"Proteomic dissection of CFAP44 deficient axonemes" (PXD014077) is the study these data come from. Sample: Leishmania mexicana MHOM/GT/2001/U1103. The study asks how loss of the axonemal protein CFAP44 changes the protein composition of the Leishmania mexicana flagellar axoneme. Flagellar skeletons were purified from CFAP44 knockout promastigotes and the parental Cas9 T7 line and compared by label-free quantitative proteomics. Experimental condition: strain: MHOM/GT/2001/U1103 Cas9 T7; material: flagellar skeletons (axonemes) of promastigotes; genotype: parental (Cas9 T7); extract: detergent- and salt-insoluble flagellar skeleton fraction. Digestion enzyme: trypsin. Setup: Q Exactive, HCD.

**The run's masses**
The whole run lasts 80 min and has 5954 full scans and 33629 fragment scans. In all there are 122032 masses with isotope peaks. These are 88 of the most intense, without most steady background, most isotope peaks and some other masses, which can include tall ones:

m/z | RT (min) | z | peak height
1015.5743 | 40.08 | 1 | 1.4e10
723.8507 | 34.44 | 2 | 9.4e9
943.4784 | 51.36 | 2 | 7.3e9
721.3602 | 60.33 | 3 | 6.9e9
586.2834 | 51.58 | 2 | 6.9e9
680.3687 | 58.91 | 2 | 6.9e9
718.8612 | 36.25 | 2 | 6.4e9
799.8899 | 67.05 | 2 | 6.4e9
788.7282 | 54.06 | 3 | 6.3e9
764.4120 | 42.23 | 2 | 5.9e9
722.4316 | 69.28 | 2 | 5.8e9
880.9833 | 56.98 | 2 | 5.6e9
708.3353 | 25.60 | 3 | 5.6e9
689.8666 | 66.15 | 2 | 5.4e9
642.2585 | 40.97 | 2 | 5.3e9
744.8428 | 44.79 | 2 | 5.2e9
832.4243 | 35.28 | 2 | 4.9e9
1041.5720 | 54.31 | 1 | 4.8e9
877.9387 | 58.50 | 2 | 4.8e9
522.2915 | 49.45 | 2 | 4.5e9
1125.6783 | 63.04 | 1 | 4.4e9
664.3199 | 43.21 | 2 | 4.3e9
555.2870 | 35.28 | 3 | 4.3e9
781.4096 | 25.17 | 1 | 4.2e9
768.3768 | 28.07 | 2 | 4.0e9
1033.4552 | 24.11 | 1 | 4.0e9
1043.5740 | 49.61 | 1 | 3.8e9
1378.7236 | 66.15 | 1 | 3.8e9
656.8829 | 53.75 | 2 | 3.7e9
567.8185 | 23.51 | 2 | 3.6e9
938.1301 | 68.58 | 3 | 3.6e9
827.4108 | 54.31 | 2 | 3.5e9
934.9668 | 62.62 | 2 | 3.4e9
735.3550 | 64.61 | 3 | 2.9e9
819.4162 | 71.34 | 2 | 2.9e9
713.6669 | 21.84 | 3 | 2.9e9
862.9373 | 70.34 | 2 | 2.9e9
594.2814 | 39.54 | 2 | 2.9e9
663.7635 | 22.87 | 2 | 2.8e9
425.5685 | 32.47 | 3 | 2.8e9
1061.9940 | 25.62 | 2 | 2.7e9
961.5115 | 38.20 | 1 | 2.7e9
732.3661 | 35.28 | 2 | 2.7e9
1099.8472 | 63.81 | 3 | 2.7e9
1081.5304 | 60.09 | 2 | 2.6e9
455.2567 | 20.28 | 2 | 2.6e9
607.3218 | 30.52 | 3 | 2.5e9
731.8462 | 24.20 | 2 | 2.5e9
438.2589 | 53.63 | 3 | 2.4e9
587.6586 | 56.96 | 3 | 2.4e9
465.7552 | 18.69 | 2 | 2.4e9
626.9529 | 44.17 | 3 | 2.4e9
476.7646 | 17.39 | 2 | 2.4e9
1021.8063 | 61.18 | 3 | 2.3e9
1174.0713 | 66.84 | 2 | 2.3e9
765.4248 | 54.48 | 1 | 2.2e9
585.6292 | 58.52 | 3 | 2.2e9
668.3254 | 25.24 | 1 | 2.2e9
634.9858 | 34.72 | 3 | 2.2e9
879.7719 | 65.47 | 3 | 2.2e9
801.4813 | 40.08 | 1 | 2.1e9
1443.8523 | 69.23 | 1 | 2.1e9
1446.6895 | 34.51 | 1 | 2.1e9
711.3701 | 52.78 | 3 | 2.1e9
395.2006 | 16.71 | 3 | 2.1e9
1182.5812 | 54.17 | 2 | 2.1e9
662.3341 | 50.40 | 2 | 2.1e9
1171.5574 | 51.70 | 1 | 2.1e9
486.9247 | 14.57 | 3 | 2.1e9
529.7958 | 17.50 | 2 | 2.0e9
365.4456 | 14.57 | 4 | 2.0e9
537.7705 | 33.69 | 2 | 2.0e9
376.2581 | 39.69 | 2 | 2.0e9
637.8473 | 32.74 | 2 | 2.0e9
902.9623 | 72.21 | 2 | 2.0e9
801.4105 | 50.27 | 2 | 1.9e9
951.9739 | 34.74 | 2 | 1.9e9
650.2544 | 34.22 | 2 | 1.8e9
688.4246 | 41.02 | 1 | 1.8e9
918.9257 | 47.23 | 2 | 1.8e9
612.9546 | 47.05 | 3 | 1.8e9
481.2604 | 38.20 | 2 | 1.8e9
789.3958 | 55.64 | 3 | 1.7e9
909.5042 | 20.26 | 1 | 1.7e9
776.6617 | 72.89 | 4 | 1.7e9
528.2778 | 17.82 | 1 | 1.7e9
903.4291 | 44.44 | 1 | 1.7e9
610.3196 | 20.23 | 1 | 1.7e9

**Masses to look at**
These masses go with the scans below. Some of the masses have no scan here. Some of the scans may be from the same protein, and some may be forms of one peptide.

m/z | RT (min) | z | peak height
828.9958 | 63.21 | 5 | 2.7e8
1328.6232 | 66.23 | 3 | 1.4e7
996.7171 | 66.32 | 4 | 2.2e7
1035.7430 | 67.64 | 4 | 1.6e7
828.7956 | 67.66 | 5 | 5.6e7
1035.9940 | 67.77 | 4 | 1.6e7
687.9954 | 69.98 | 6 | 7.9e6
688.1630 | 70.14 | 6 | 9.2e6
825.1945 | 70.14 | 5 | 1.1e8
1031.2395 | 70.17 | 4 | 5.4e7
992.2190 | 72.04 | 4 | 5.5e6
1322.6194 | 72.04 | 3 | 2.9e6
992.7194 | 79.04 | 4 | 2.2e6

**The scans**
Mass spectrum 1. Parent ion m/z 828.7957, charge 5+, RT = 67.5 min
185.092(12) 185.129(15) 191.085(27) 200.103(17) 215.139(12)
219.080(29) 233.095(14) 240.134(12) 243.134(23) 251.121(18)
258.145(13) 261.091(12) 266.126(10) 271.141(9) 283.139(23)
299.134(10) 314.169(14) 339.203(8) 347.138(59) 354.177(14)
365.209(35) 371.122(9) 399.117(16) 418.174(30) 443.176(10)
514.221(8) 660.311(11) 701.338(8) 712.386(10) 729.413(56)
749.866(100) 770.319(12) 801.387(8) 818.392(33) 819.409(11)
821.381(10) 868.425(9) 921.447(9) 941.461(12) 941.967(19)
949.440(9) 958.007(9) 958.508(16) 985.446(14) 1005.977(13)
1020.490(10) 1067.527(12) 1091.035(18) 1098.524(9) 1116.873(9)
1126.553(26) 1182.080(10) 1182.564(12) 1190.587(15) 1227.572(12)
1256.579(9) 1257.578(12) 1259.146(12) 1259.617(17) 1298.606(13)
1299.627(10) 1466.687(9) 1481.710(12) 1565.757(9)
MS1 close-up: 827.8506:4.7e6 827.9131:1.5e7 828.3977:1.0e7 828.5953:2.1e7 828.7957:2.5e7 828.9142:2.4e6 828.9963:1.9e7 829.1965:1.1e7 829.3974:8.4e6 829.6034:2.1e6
Match: M(ox)AQALEMFGPTEDALHQAGIEFVHPAEEVEDGNLNRR with an M+2 precursor 0.90
Matched peaks: 729.413 -> y6 | 365.209 -> y6²⁺ | 701.338 -> y12²⁺ | 749.866 -> y13²⁺ | 818.392 -> y14²⁺ | 941.461 -> y16²⁺ | 1005.977 -> y17²⁺ | 1091.035 -> y19²⁺ | 1126.553 -> y20²⁺ | 1190.587 -> y21²⁺ | 1067.527 -> y29³⁺ | 219.080 -> b2 | 347.138 -> b3 | 418.174 -> b4 | 712.386 -> y6-NH3 | 1481.710 -> y13-NH3 | 1182.080 -> y21-NH3²⁺ | 283.139 -> b3-CH4SO | 354.177 -> b4-CH4SO | 191.085 -> a2 | 185.129 -> internal AL | 200.103 -> internal AQ | 215.139 -> internal LE-CO | 233.095 -> internal EM-CO | 243.134 -> internal LE | 261.091 -> internal EM | 266.126 -> internal HQ | 271.141 -> internal AQA | 314.169 -> internal ALE | 443.176 -> internal PTED | 941.967 -> y16²⁺ M+1

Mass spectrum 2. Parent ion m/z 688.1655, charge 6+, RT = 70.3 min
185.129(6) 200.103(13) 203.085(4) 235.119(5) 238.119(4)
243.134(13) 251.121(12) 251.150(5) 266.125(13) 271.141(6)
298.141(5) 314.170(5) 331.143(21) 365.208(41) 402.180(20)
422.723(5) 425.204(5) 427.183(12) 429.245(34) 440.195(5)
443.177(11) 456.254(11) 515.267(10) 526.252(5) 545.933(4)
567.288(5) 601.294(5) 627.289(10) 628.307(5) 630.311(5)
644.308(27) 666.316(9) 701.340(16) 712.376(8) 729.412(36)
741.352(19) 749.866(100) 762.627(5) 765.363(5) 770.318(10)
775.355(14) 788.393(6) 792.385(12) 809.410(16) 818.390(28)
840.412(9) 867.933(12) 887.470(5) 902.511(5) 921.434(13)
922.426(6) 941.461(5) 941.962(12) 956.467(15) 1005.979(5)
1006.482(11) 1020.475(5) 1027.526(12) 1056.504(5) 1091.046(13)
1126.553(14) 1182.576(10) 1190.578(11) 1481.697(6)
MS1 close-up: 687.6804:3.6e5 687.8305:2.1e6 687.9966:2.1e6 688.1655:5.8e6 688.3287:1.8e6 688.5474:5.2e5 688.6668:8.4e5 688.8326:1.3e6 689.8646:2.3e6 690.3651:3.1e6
Match: MAQALEMFGPTEDALHQAGIEFVHPAEEVEDGNLNRR with an M+2 precursor 0.98
Matched peaks: 729.412 -> y6 | 365.208 -> y6²⁺ | 422.723 -> y7²⁺ | 601.294 -> y10²⁺ | 701.340 -> y12²⁺ | 749.866 -> y13²⁺ | 818.390 -> y14²⁺ | 545.933 -> y14³⁺ | 867.933 -> y15²⁺ | 941.461 -> y16²⁺ | 1005.979 -> y17²⁺ | 1091.046 -> y19²⁺ | 1126.553 -> y20²⁺ | 1190.578 -> y21²⁺ | 203.085 -> b2 | 331.143 -> b3 | 402.180 -> b4 | 515.267 -> b5 | 644.308 -> b6 | 775.355 -> b7 | 922.426 -> b8 | 1056.504 -> b20²⁺ | 712.376 -> y6-NH3 | 956.467 -> y8-NH3 | 1481.697 -> y13-NH3 | 741.352 -> y13-NH3²⁺ | 627.289 -> b6-NH3 | 185.129 -> internal AL | 200.103 -> internal AQ | 235.119 -> internal HP | 243.134 -> internal LE | 251.150 -> internal LH | 266.125 -> internal HQ | 271.141 -> internal AQA | 298.141 -> internal PAE | 314.170 -> internal ALE | 427.183 -> internal PAEE | 443.177 -> internal PTED | 526.252 -> internal PAEEV | 941.962 -> y16²⁺ M+1 | 1006.482 -> y17²⁺ M+1

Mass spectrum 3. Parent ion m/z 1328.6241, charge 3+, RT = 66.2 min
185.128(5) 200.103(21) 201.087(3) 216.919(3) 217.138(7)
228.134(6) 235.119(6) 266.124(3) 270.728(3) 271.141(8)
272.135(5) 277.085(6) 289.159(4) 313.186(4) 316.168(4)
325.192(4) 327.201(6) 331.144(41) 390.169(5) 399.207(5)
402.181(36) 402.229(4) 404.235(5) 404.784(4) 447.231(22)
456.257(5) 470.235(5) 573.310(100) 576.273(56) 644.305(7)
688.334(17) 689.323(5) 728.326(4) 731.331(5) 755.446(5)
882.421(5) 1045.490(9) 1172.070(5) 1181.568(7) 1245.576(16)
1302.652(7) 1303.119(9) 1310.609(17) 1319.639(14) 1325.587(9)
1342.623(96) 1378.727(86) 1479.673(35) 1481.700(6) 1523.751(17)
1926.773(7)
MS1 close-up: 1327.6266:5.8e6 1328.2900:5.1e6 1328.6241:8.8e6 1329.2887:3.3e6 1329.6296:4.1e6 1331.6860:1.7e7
Match: MAQALEM(ox)FGPTEDALHQAGIEFVHPAEEVEDGNLNR with an M+2 precursor 0.85
Matched peaks: 289.159 -> y2 | 573.310 -> y5 | 688.334 -> y6 | 1045.490 -> y9 | 1245.576 -> y11 | 1342.623 -> y12 | 1479.673 -> y13 | 331.144 -> b3 | 402.181 -> b4 | 644.305 -> b6 | 272.135 -> y2-NH3 | 1325.587 -> y12-NH3 | 731.331 -> y13-H2O²⁺ | 1172.070 -> y21-H2O²⁺ | 185.128 -> internal AL | 200.103 -> internal AQ | 201.087 -> internal AE | 228.134 -> internal NL | 235.119 -> internal HP | 266.124 -> internal HQ | 271.141 -> internal AQA | 277.085 -> internal EM(ox) | 313.186 -> internal QAL | 390.169 -> internal LEM(ox)

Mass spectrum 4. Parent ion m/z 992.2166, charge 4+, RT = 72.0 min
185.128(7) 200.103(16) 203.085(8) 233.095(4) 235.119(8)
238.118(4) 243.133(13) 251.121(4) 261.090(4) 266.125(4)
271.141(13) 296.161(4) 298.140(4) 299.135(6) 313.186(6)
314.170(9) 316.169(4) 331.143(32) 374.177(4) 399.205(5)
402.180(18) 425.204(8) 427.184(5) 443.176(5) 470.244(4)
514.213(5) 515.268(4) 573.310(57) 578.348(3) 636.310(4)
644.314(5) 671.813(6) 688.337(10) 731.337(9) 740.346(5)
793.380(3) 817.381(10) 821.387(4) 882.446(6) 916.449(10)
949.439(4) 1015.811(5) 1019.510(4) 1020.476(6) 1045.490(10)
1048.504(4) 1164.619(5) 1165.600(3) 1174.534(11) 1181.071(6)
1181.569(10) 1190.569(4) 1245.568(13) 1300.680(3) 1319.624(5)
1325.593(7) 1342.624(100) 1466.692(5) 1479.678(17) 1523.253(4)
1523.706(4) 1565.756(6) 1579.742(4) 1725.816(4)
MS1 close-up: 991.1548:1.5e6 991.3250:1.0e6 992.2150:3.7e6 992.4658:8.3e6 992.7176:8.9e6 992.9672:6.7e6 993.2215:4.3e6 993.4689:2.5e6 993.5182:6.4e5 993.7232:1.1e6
Match: MAQALEMFGPTEDALHQAGIEFVHPAEEVEDGNLNR 0.90
Matched peaks: 573.310 -> y5 | 688.337 -> y6 | 817.381 -> y7 | 916.449 -> y8 | 1045.490 -> y9 | 1174.534 -> y10 | 1245.568 -> y11 | 1342.624 -> y12 | 671.813 -> y12²⁺ | 1479.678 -> y13 | 740.346 -> y13²⁺ | 1725.816 -> y15 | 1048.504 -> y19²⁺ | 1181.071 -> y21²⁺ | 203.085 -> b2 | 331.143 -> b3 | 402.180 -> b4 | 515.268 -> b5 | 644.314 -> b6 | 1325.593 -> y12-NH3 | 731.337 -> y13-H2O²⁺ | 185.128 -> internal AL | 200.103 -> internal AQ | 233.095 -> internal EM-CO | 235.119 -> internal HP | 243.133 -> internal LE | 261.090 -> internal EM | 266.125 -> internal HQ | 271.141 -> internal AQA | 296.161 -> internal ALE-H2O | 298.140 -> internal PAE | 313.186 -> internal QAL | 314.170 -> internal ALE | 374.177 -> internal LEM | 427.184 -> internal PAEE | 443.176 -> internal PTED | 514.213 -> internal PTEDA | 1181.569 -> y21²⁺ M+1

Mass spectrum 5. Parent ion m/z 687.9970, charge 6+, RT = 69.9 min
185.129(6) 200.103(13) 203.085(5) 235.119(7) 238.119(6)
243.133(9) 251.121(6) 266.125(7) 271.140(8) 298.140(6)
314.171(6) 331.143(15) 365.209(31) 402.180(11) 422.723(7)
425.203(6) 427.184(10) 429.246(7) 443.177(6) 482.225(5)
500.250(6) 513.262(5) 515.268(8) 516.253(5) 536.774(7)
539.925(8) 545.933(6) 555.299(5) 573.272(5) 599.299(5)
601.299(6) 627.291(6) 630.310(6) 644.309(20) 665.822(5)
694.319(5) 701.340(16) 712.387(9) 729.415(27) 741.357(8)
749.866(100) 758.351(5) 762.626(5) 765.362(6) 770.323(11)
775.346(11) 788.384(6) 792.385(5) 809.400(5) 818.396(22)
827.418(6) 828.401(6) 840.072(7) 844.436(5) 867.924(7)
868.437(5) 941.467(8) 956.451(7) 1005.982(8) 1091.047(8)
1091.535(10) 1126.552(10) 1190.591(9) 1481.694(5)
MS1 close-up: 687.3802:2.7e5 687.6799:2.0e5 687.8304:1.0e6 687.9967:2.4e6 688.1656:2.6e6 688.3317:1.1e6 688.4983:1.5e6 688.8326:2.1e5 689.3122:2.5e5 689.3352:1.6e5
Match: MAQALEMFGPTEDALHQAGIEFVHPAEEVEDGNLNRR with an M+1 precursor 0.98
Matched peaks: 729.415 -> y6 | 365.209 -> y6²⁺ | 844.436 -> y7 | 422.723 -> y7²⁺ | 536.774 -> y9²⁺ | 601.299 -> y10²⁺ | 665.822 -> y11²⁺ | 701.340 -> y12²⁺ | 749.866 -> y13²⁺ | 500.250 -> y13³⁺ | 818.396 -> y14²⁺ | 545.933 -> y14³⁺ | 867.924 -> y15²⁺ | 941.467 -> y16²⁺ | 1005.982 -> y17²⁺ | 1091.047 -> y19²⁺ | 1126.552 -> y20²⁺ | 1190.591 -> y21²⁺ | 203.085 -> b2 | 331.143 -> b3 | 402.180 -> b4 | 515.268 -> b5 | 644.309 -> b6 | 775.346 -> b7 | 712.387 -> y6-NH3 | 827.418 -> y7-NH3 | 956.451 -> y8-NH3 | 1481.694 -> y13-NH3 | 741.357 -> y13-NH3²⁺ | 809.400 -> y14-H2O²⁺ | 627.291 -> b6-NH3 | 185.129 -> internal AL | 200.103 -> internal AQ | 235.119 -> internal HP | 243.133 -> internal LE | 266.125 -> internal HQ | 271.140 -> internal AQA | 298.140 -> internal PAE | 314.171 -> internal ALE | 427.184 -> internal PAEE | 443.177 -> internal PTED

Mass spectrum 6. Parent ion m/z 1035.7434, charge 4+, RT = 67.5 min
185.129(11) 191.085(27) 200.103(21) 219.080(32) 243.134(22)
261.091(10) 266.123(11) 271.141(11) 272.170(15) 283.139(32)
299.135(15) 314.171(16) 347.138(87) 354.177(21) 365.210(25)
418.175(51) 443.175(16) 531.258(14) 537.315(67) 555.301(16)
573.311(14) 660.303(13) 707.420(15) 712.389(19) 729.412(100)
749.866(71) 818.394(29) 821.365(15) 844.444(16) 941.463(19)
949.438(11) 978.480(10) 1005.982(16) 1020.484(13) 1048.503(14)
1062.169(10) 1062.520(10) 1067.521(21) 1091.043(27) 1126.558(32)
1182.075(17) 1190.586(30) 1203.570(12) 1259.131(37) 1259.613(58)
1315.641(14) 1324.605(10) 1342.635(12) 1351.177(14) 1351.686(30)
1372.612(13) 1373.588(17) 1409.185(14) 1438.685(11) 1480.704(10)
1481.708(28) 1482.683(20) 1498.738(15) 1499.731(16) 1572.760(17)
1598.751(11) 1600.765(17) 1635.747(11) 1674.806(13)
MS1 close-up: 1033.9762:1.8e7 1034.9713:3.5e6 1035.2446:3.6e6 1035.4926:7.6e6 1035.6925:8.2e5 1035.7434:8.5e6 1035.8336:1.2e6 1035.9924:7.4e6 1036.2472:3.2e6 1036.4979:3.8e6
Match: M(ox)AQALEMFGPTEDALHQAGIEFVHPAEEVEDGNLNRR with an M+2 precursor 0.98
Matched peaks: 729.412 -> y6 | 365.210 -> y6²⁺ | 844.444 -> y7 | 1498.738 -> y13 | 749.866 -> y13²⁺ | 818.394 -> y14²⁺ | 941.463 -> y16²⁺ | 1005.982 -> y17²⁺ | 1062.520 -> y18²⁺ | 1091.043 -> y19²⁺ | 1126.558 -> y20²⁺ | 1190.586 -> y21²⁺ | 1259.131 -> y22²⁺ | 1315.641 -> y23²⁺ | 1351.177 -> y24²⁺ | 1048.503 -> y28³⁺ | 1600.765 -> y29²⁺ | 1067.521 -> y29³⁺ | 219.080 -> b2 | 347.138 -> b3 | 418.175 -> b4 | 531.258 -> b5 | 660.303 -> b6 | 712.389 -> y6-NH3 | 1480.704 -> y13-H2O | 1481.708 -> y13-NH3 | 1182.075 -> y21-NH3²⁺ | 283.139 -> b3-CH4SO | 354.177 -> b4-CH4SO | 191.085 -> a2 | 185.129 -> internal AL | 200.103 -> internal AQ | 243.134 -> internal LE | 261.091 -> internal EM | 266.123 -> internal HQ | 271.141 -> internal AQA | 314.171 -> internal ALE | 443.175 -> internal PTED | 1351.686 -> y24²⁺ M+1 | 1499.731 -> y13 M+1

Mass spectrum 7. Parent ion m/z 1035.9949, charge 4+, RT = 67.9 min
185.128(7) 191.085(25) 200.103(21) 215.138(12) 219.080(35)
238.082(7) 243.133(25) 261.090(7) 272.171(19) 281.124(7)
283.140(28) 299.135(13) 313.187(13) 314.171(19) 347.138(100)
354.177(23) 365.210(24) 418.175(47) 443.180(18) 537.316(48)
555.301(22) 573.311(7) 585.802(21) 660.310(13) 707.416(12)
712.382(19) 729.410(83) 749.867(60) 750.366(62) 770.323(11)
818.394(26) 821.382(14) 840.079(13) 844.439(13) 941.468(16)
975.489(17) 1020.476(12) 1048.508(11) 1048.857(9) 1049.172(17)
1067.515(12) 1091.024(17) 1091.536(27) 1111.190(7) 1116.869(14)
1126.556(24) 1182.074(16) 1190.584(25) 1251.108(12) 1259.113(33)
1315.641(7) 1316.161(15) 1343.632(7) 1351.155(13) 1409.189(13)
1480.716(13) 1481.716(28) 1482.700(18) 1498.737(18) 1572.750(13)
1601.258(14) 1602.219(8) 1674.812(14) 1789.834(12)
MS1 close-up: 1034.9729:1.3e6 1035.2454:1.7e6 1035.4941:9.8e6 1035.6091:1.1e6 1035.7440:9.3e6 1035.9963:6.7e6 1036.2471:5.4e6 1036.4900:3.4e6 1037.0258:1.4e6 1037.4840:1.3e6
Match: M(ox)AQALEMFGPTEDALHQAGIEFVHPAEEVEDGNLNRR with an M+3 precursor 0.90
Matched peaks: 729.410 -> y6 | 365.210 -> y6²⁺ | 844.439 -> y7 | 749.867 -> y13²⁺ | 818.394 -> y14²⁺ | 941.468 -> y16²⁺ | 1126.556 -> y20²⁺ | 1190.584 -> y21²⁺ | 1259.113 -> y22²⁺ | 1048.508 -> y28³⁺ | 1067.515 -> y29³⁺ | 219.080 -> b2 | 347.138 -> b3 | 418.175 -> b4 | 712.382 -> y6-NH3 | 1480.716 -> y13-H2O | 1182.074 -> y21-NH3²⁺ | 283.140 -> b3-CH4SO | 354.177 -> b4-CH4SO | 191.085 -> a2 | 185.128 -> internal AL | 200.103 -> internal AQ | 215.138 -> internal LE-CO | 243.133 -> internal LE | 261.090 -> internal EM | 313.187 -> internal QAL | 314.171 -> internal ALE | 443.180 -> internal PTED | 750.366 -> y13²⁺ M+1 | 1481.716 -> y13-H2O M+1

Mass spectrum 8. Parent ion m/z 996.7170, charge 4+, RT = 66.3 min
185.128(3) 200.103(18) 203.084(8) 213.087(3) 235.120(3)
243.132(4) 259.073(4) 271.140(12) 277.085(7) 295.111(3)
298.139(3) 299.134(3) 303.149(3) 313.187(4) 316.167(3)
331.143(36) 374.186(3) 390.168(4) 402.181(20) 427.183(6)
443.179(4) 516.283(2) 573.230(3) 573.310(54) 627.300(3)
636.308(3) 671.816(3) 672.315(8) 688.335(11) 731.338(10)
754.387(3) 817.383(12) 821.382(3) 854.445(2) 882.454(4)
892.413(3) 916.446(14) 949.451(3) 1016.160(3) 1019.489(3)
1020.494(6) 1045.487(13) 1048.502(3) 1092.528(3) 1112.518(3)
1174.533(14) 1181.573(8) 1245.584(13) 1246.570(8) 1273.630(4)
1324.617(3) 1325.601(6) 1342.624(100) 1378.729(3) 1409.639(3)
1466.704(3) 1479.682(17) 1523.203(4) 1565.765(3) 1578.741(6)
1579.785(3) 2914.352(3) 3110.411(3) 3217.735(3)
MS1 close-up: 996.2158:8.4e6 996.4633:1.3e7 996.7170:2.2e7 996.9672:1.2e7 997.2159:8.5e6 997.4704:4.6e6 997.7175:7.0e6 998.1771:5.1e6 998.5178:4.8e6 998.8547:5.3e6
Match: MAQALEM(ox)FGPTEDALHQAGIEFVHPAEEVEDGNLNR with an M+2 precursor 0.65; else MAQALEM(ox)FGPTEDALHQ(deam)AGIEFVHPAEEVEDGNLNR with an M+1 precursor 0.25
Matched peaks (first sequence): 516.283 -> y4 | 573.310 -> y5 | 688.335 -> y6 | 817.383 -> y7 | 916.446 -> y8 | 1045.487 -> y9 | 1174.533 -> y10 | 1342.624 -> y12 | 671.816 -> y12²⁺ | 1479.682 -> y13 | 1578.741 -> y14 | 1048.502 -> y19²⁺ | 203.084 -> b2 | 331.143 -> b3 | 402.181 -> b4 | 1324.617 -> y12-H2O | 1325.601 -> y12-NH3 | 731.338 -> y13-H2O²⁺ | 303.149 -> a3 | 374.186 -> a4 | 185.128 -> internal AL | 200.103 -> internal AQ | 235.120 -> internal HP | 243.132 -> internal LE | 259.073 -> internal EM(ox)-H2O | 271.140 -> internal AQA | 277.085 -> internal EM(ox) | 295.111 -> internal M(ox)F | 298.139 -> internal PAE | 313.187 -> internal QAL | 390.168 -> internal LEM(ox) | 427.183 -> internal PAEE | 443.179 -> internal PTED | 627.300 -> internal PTEDAL | 672.315 -> y12²⁺ M+1

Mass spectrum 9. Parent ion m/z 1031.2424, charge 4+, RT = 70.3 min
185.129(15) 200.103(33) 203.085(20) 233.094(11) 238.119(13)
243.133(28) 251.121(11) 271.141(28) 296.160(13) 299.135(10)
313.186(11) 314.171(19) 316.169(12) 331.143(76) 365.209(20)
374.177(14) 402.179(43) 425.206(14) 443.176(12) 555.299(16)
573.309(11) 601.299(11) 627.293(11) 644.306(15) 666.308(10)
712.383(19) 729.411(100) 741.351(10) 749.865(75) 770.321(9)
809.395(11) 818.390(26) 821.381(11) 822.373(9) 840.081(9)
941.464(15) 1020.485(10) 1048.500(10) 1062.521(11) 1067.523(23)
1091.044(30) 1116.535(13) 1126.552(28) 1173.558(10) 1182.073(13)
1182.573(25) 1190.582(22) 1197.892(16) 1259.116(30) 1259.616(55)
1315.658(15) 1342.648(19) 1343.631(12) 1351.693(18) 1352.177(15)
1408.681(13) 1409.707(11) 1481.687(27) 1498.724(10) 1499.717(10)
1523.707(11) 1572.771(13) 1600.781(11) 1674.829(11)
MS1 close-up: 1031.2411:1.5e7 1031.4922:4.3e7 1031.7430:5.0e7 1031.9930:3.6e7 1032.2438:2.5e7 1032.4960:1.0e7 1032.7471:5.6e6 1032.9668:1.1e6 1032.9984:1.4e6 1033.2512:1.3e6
Compared with scan 4, the neutral mass is about 156.10 Da heavier. Shared peaks include that scan's b2, b3, b4 and b6. Shifted by that mass, divided by the ion's charge: scan 4's y5 to 729.411 (y6 here), y12 to 1498.724 (y13 here), y12²⁺ to 749.865 (y13²⁺ here), y13²⁺ to 818.390 (y14²⁺ here), y19²⁺ to 1126.552 (y20²⁺ here).
Match: MAQALEMFGPTEDALHQAGIEFVHPAEEVEDGNLNRR 0.99
Matched peaks: 729.411 -> y6 | 365.209 -> y6²⁺ | 601.299 -> y10²⁺ | 1498.724 -> y13 | 749.865 -> y13²⁺ | 818.390 -> y14²⁺ | 941.464 -> y16²⁺ | 1062.521 -> y18²⁺ | 1091.044 -> y19²⁺ | 1126.552 -> y20²⁺ | 1190.582 -> y21²⁺ | 1259.116 -> y22²⁺ | 1315.658 -> y23²⁺ | 1408.681 -> y25²⁺ | 1048.500 -> y28³⁺ | 1600.781 -> y29²⁺ | 1067.523 -> y29³⁺ | 1116.535 -> y30³⁺ | 203.085 -> b2 | 331.143 -> b3 | 402.179 -> b4 | 644.306 -> b6 | 712.383 -> y6-NH3 | 1481.687 -> y13-NH3 | 741.351 -> y13-NH3²⁺ | 809.395 -> y14-H2O²⁺ | 1182.073 -> y21-NH3²⁺ | 1342.648 -> y24-NH3²⁺ | 185.129 -> internal AL | 200.103 -> internal AQ | 243.133 -> internal LE | 271.141 -> internal AQA | 296.160 -> internal ALE-H2O | 313.186 -> internal QAL | 314.171 -> internal ALE | 443.176 -> internal PTED | 1182.573 -> y21-NH3²⁺ M+1 | 1259.616 -> y22²⁺ M+1 | 1499.717 -> y13 M+1

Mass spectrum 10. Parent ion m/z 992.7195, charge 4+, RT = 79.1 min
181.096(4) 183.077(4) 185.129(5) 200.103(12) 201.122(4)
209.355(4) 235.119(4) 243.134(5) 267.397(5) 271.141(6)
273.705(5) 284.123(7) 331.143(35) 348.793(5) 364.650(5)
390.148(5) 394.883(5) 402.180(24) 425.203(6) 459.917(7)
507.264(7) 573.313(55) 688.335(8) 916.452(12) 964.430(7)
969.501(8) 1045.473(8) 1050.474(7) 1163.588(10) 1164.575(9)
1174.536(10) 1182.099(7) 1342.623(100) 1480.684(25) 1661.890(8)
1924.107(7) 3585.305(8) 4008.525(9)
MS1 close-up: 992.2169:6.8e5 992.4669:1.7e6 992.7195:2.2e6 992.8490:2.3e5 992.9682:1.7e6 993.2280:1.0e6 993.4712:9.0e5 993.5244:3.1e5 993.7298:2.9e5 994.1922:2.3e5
Match: MAQALEMFGPTEDALHQAGIEFVHPAEEVEDGNLNR with an M+2 precursor 0.60
Matched peaks: 573.313 -> y5 | 688.335 -> y6 | 916.452 -> y8 | 1045.473 -> y9 | 1174.536 -> y10 | 1342.623 -> y12 | 331.143 -> b3 | 402.180 -> b4 | 185.129 -> internal AL | 200.103 -> internal AQ | 235.119 -> internal HP | 243.134 -> internal LE | 271.141 -> internal AQA

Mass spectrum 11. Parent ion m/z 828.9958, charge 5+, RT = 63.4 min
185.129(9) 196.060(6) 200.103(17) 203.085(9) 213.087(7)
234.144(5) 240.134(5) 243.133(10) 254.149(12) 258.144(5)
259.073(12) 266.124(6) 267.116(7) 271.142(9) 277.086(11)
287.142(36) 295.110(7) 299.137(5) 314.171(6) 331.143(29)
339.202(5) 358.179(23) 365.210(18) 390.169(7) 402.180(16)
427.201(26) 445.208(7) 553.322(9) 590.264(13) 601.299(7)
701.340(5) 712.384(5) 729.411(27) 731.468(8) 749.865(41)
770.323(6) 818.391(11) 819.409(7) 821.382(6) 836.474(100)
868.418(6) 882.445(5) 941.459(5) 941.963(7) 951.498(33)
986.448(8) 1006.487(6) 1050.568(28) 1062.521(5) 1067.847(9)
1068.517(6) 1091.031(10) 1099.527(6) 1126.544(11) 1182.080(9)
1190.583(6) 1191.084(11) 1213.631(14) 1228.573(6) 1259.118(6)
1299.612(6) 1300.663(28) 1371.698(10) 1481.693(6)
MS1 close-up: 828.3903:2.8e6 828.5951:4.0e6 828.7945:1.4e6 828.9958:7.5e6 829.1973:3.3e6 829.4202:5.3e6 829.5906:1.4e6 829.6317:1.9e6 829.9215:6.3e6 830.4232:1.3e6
Match: MAQALEM(ox)FGPTEDALHQAGIEFVHPAEEVEDGNLNRR with an M+3 precursor 0.90
Matched peaks: 729.411 -> y6 | 365.210 -> y6²⁺ | 601.299 -> y10²⁺ | 701.340 -> y12²⁺ | 749.865 -> y13²⁺ | 818.391 -> y14²⁺ | 941.459 -> y16²⁺ | 1062.521 -> y18²⁺ | 1091.031 -> y19²⁺ | 1190.583 -> y21²⁺ | 1259.118 -> y22²⁺ | 203.085 -> b2 | 331.143 -> b3 | 402.180 -> b4 | 712.384 -> y6-NH3 | 1481.693 -> y13-NH3 | 1182.080 -> y21-NH3²⁺ | 271.142 -> internal AQA | 314.171 -> internal ALE | 390.169 -> internal LEM(ox) | 941.963 -> y16²⁺ M+1 | 1191.084 -> y21²⁺ M+1

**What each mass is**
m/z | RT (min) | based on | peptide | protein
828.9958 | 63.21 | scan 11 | MAQALEM(ox)FGPTEDALHQAGIEFVHPAEEVEDGNLNRR with an M+3 precursor | Paraflagellar rod protein 2C (E9AQV6)
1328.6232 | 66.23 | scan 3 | MAQALEM(ox)FGPTEDALHQAGIEFVHPAEEVEDGNLNR with an M+2 precursor | Paraflagellar rod protein 2C (E9AQV6)
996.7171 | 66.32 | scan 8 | MAQALEM(ox)FGPTEDALHQAGIEFVHPAEEVEDGNLNR with an M+2 precursor (uncertain) | Paraflagellar rod protein 2C (E9AQV6)
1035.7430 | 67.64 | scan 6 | M(ox)AQALEMFGPTEDALHQAGIEFVHPAEEVEDGNLNRR with an M+2 precursor | Paraflagellar rod protein 2C (E9AQV6)
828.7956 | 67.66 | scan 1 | M(ox)AQALEMFGPTEDALHQAGIEFVHPAEEVEDGNLNRR with an M+2 precursor | Paraflagellar rod protein 2C (E9AQV6)
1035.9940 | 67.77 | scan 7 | M(ox)AQALEMFGPTEDALHQAGIEFVHPAEEVEDGNLNRR with an M+3 precursor | Paraflagellar rod protein 2C (E9AQV6)
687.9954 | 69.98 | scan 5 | MAQALEMFGPTEDALHQAGIEFVHPAEEVEDGNLNRR with an M+1 precursor | Paraflagellar rod protein 2C (E9AQV6)
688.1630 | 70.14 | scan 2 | MAQALEMFGPTEDALHQAGIEFVHPAEEVEDGNLNRR with an M+2 precursor | Paraflagellar rod protein 2C (E9AQV6)
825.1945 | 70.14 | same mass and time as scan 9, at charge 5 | MAQALEMFGPTEDALHQAGIEFVHPAEEVEDGNLNRR | Paraflagellar rod protein 2C (E9AQV6)
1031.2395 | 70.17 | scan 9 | MAQALEMFGPTEDALHQAGIEFVHPAEEVEDGNLNRR | Paraflagellar rod protein 2C (E9AQV6)
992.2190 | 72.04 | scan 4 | MAQALEMFGPTEDALHQAGIEFVHPAEEVEDGNLNR | Paraflagellar rod protein 2C (E9AQV6)
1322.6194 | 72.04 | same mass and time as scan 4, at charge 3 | MAQALEMFGPTEDALHQAGIEFVHPAEEVEDGNLNR | Paraflagellar rod protein 2C (E9AQV6)
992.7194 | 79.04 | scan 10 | MAQALEMFGPTEDALHQAGIEFVHPAEEVEDGNLNR with an M+2 precursor (uncertain) | Paraflagellar rod protein 2C (E9AQV6), if the peptide is right

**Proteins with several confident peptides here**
- Scans 1, 2, 3, 4, 5, 6, 7, 8, 9 and 11: 2 peptides of Paraflagellar rod protein 2C (LMXM_16_1430, E9AQV6). These scans cover residues 586-622 of its 668 residues. Scan 10 may belong here too.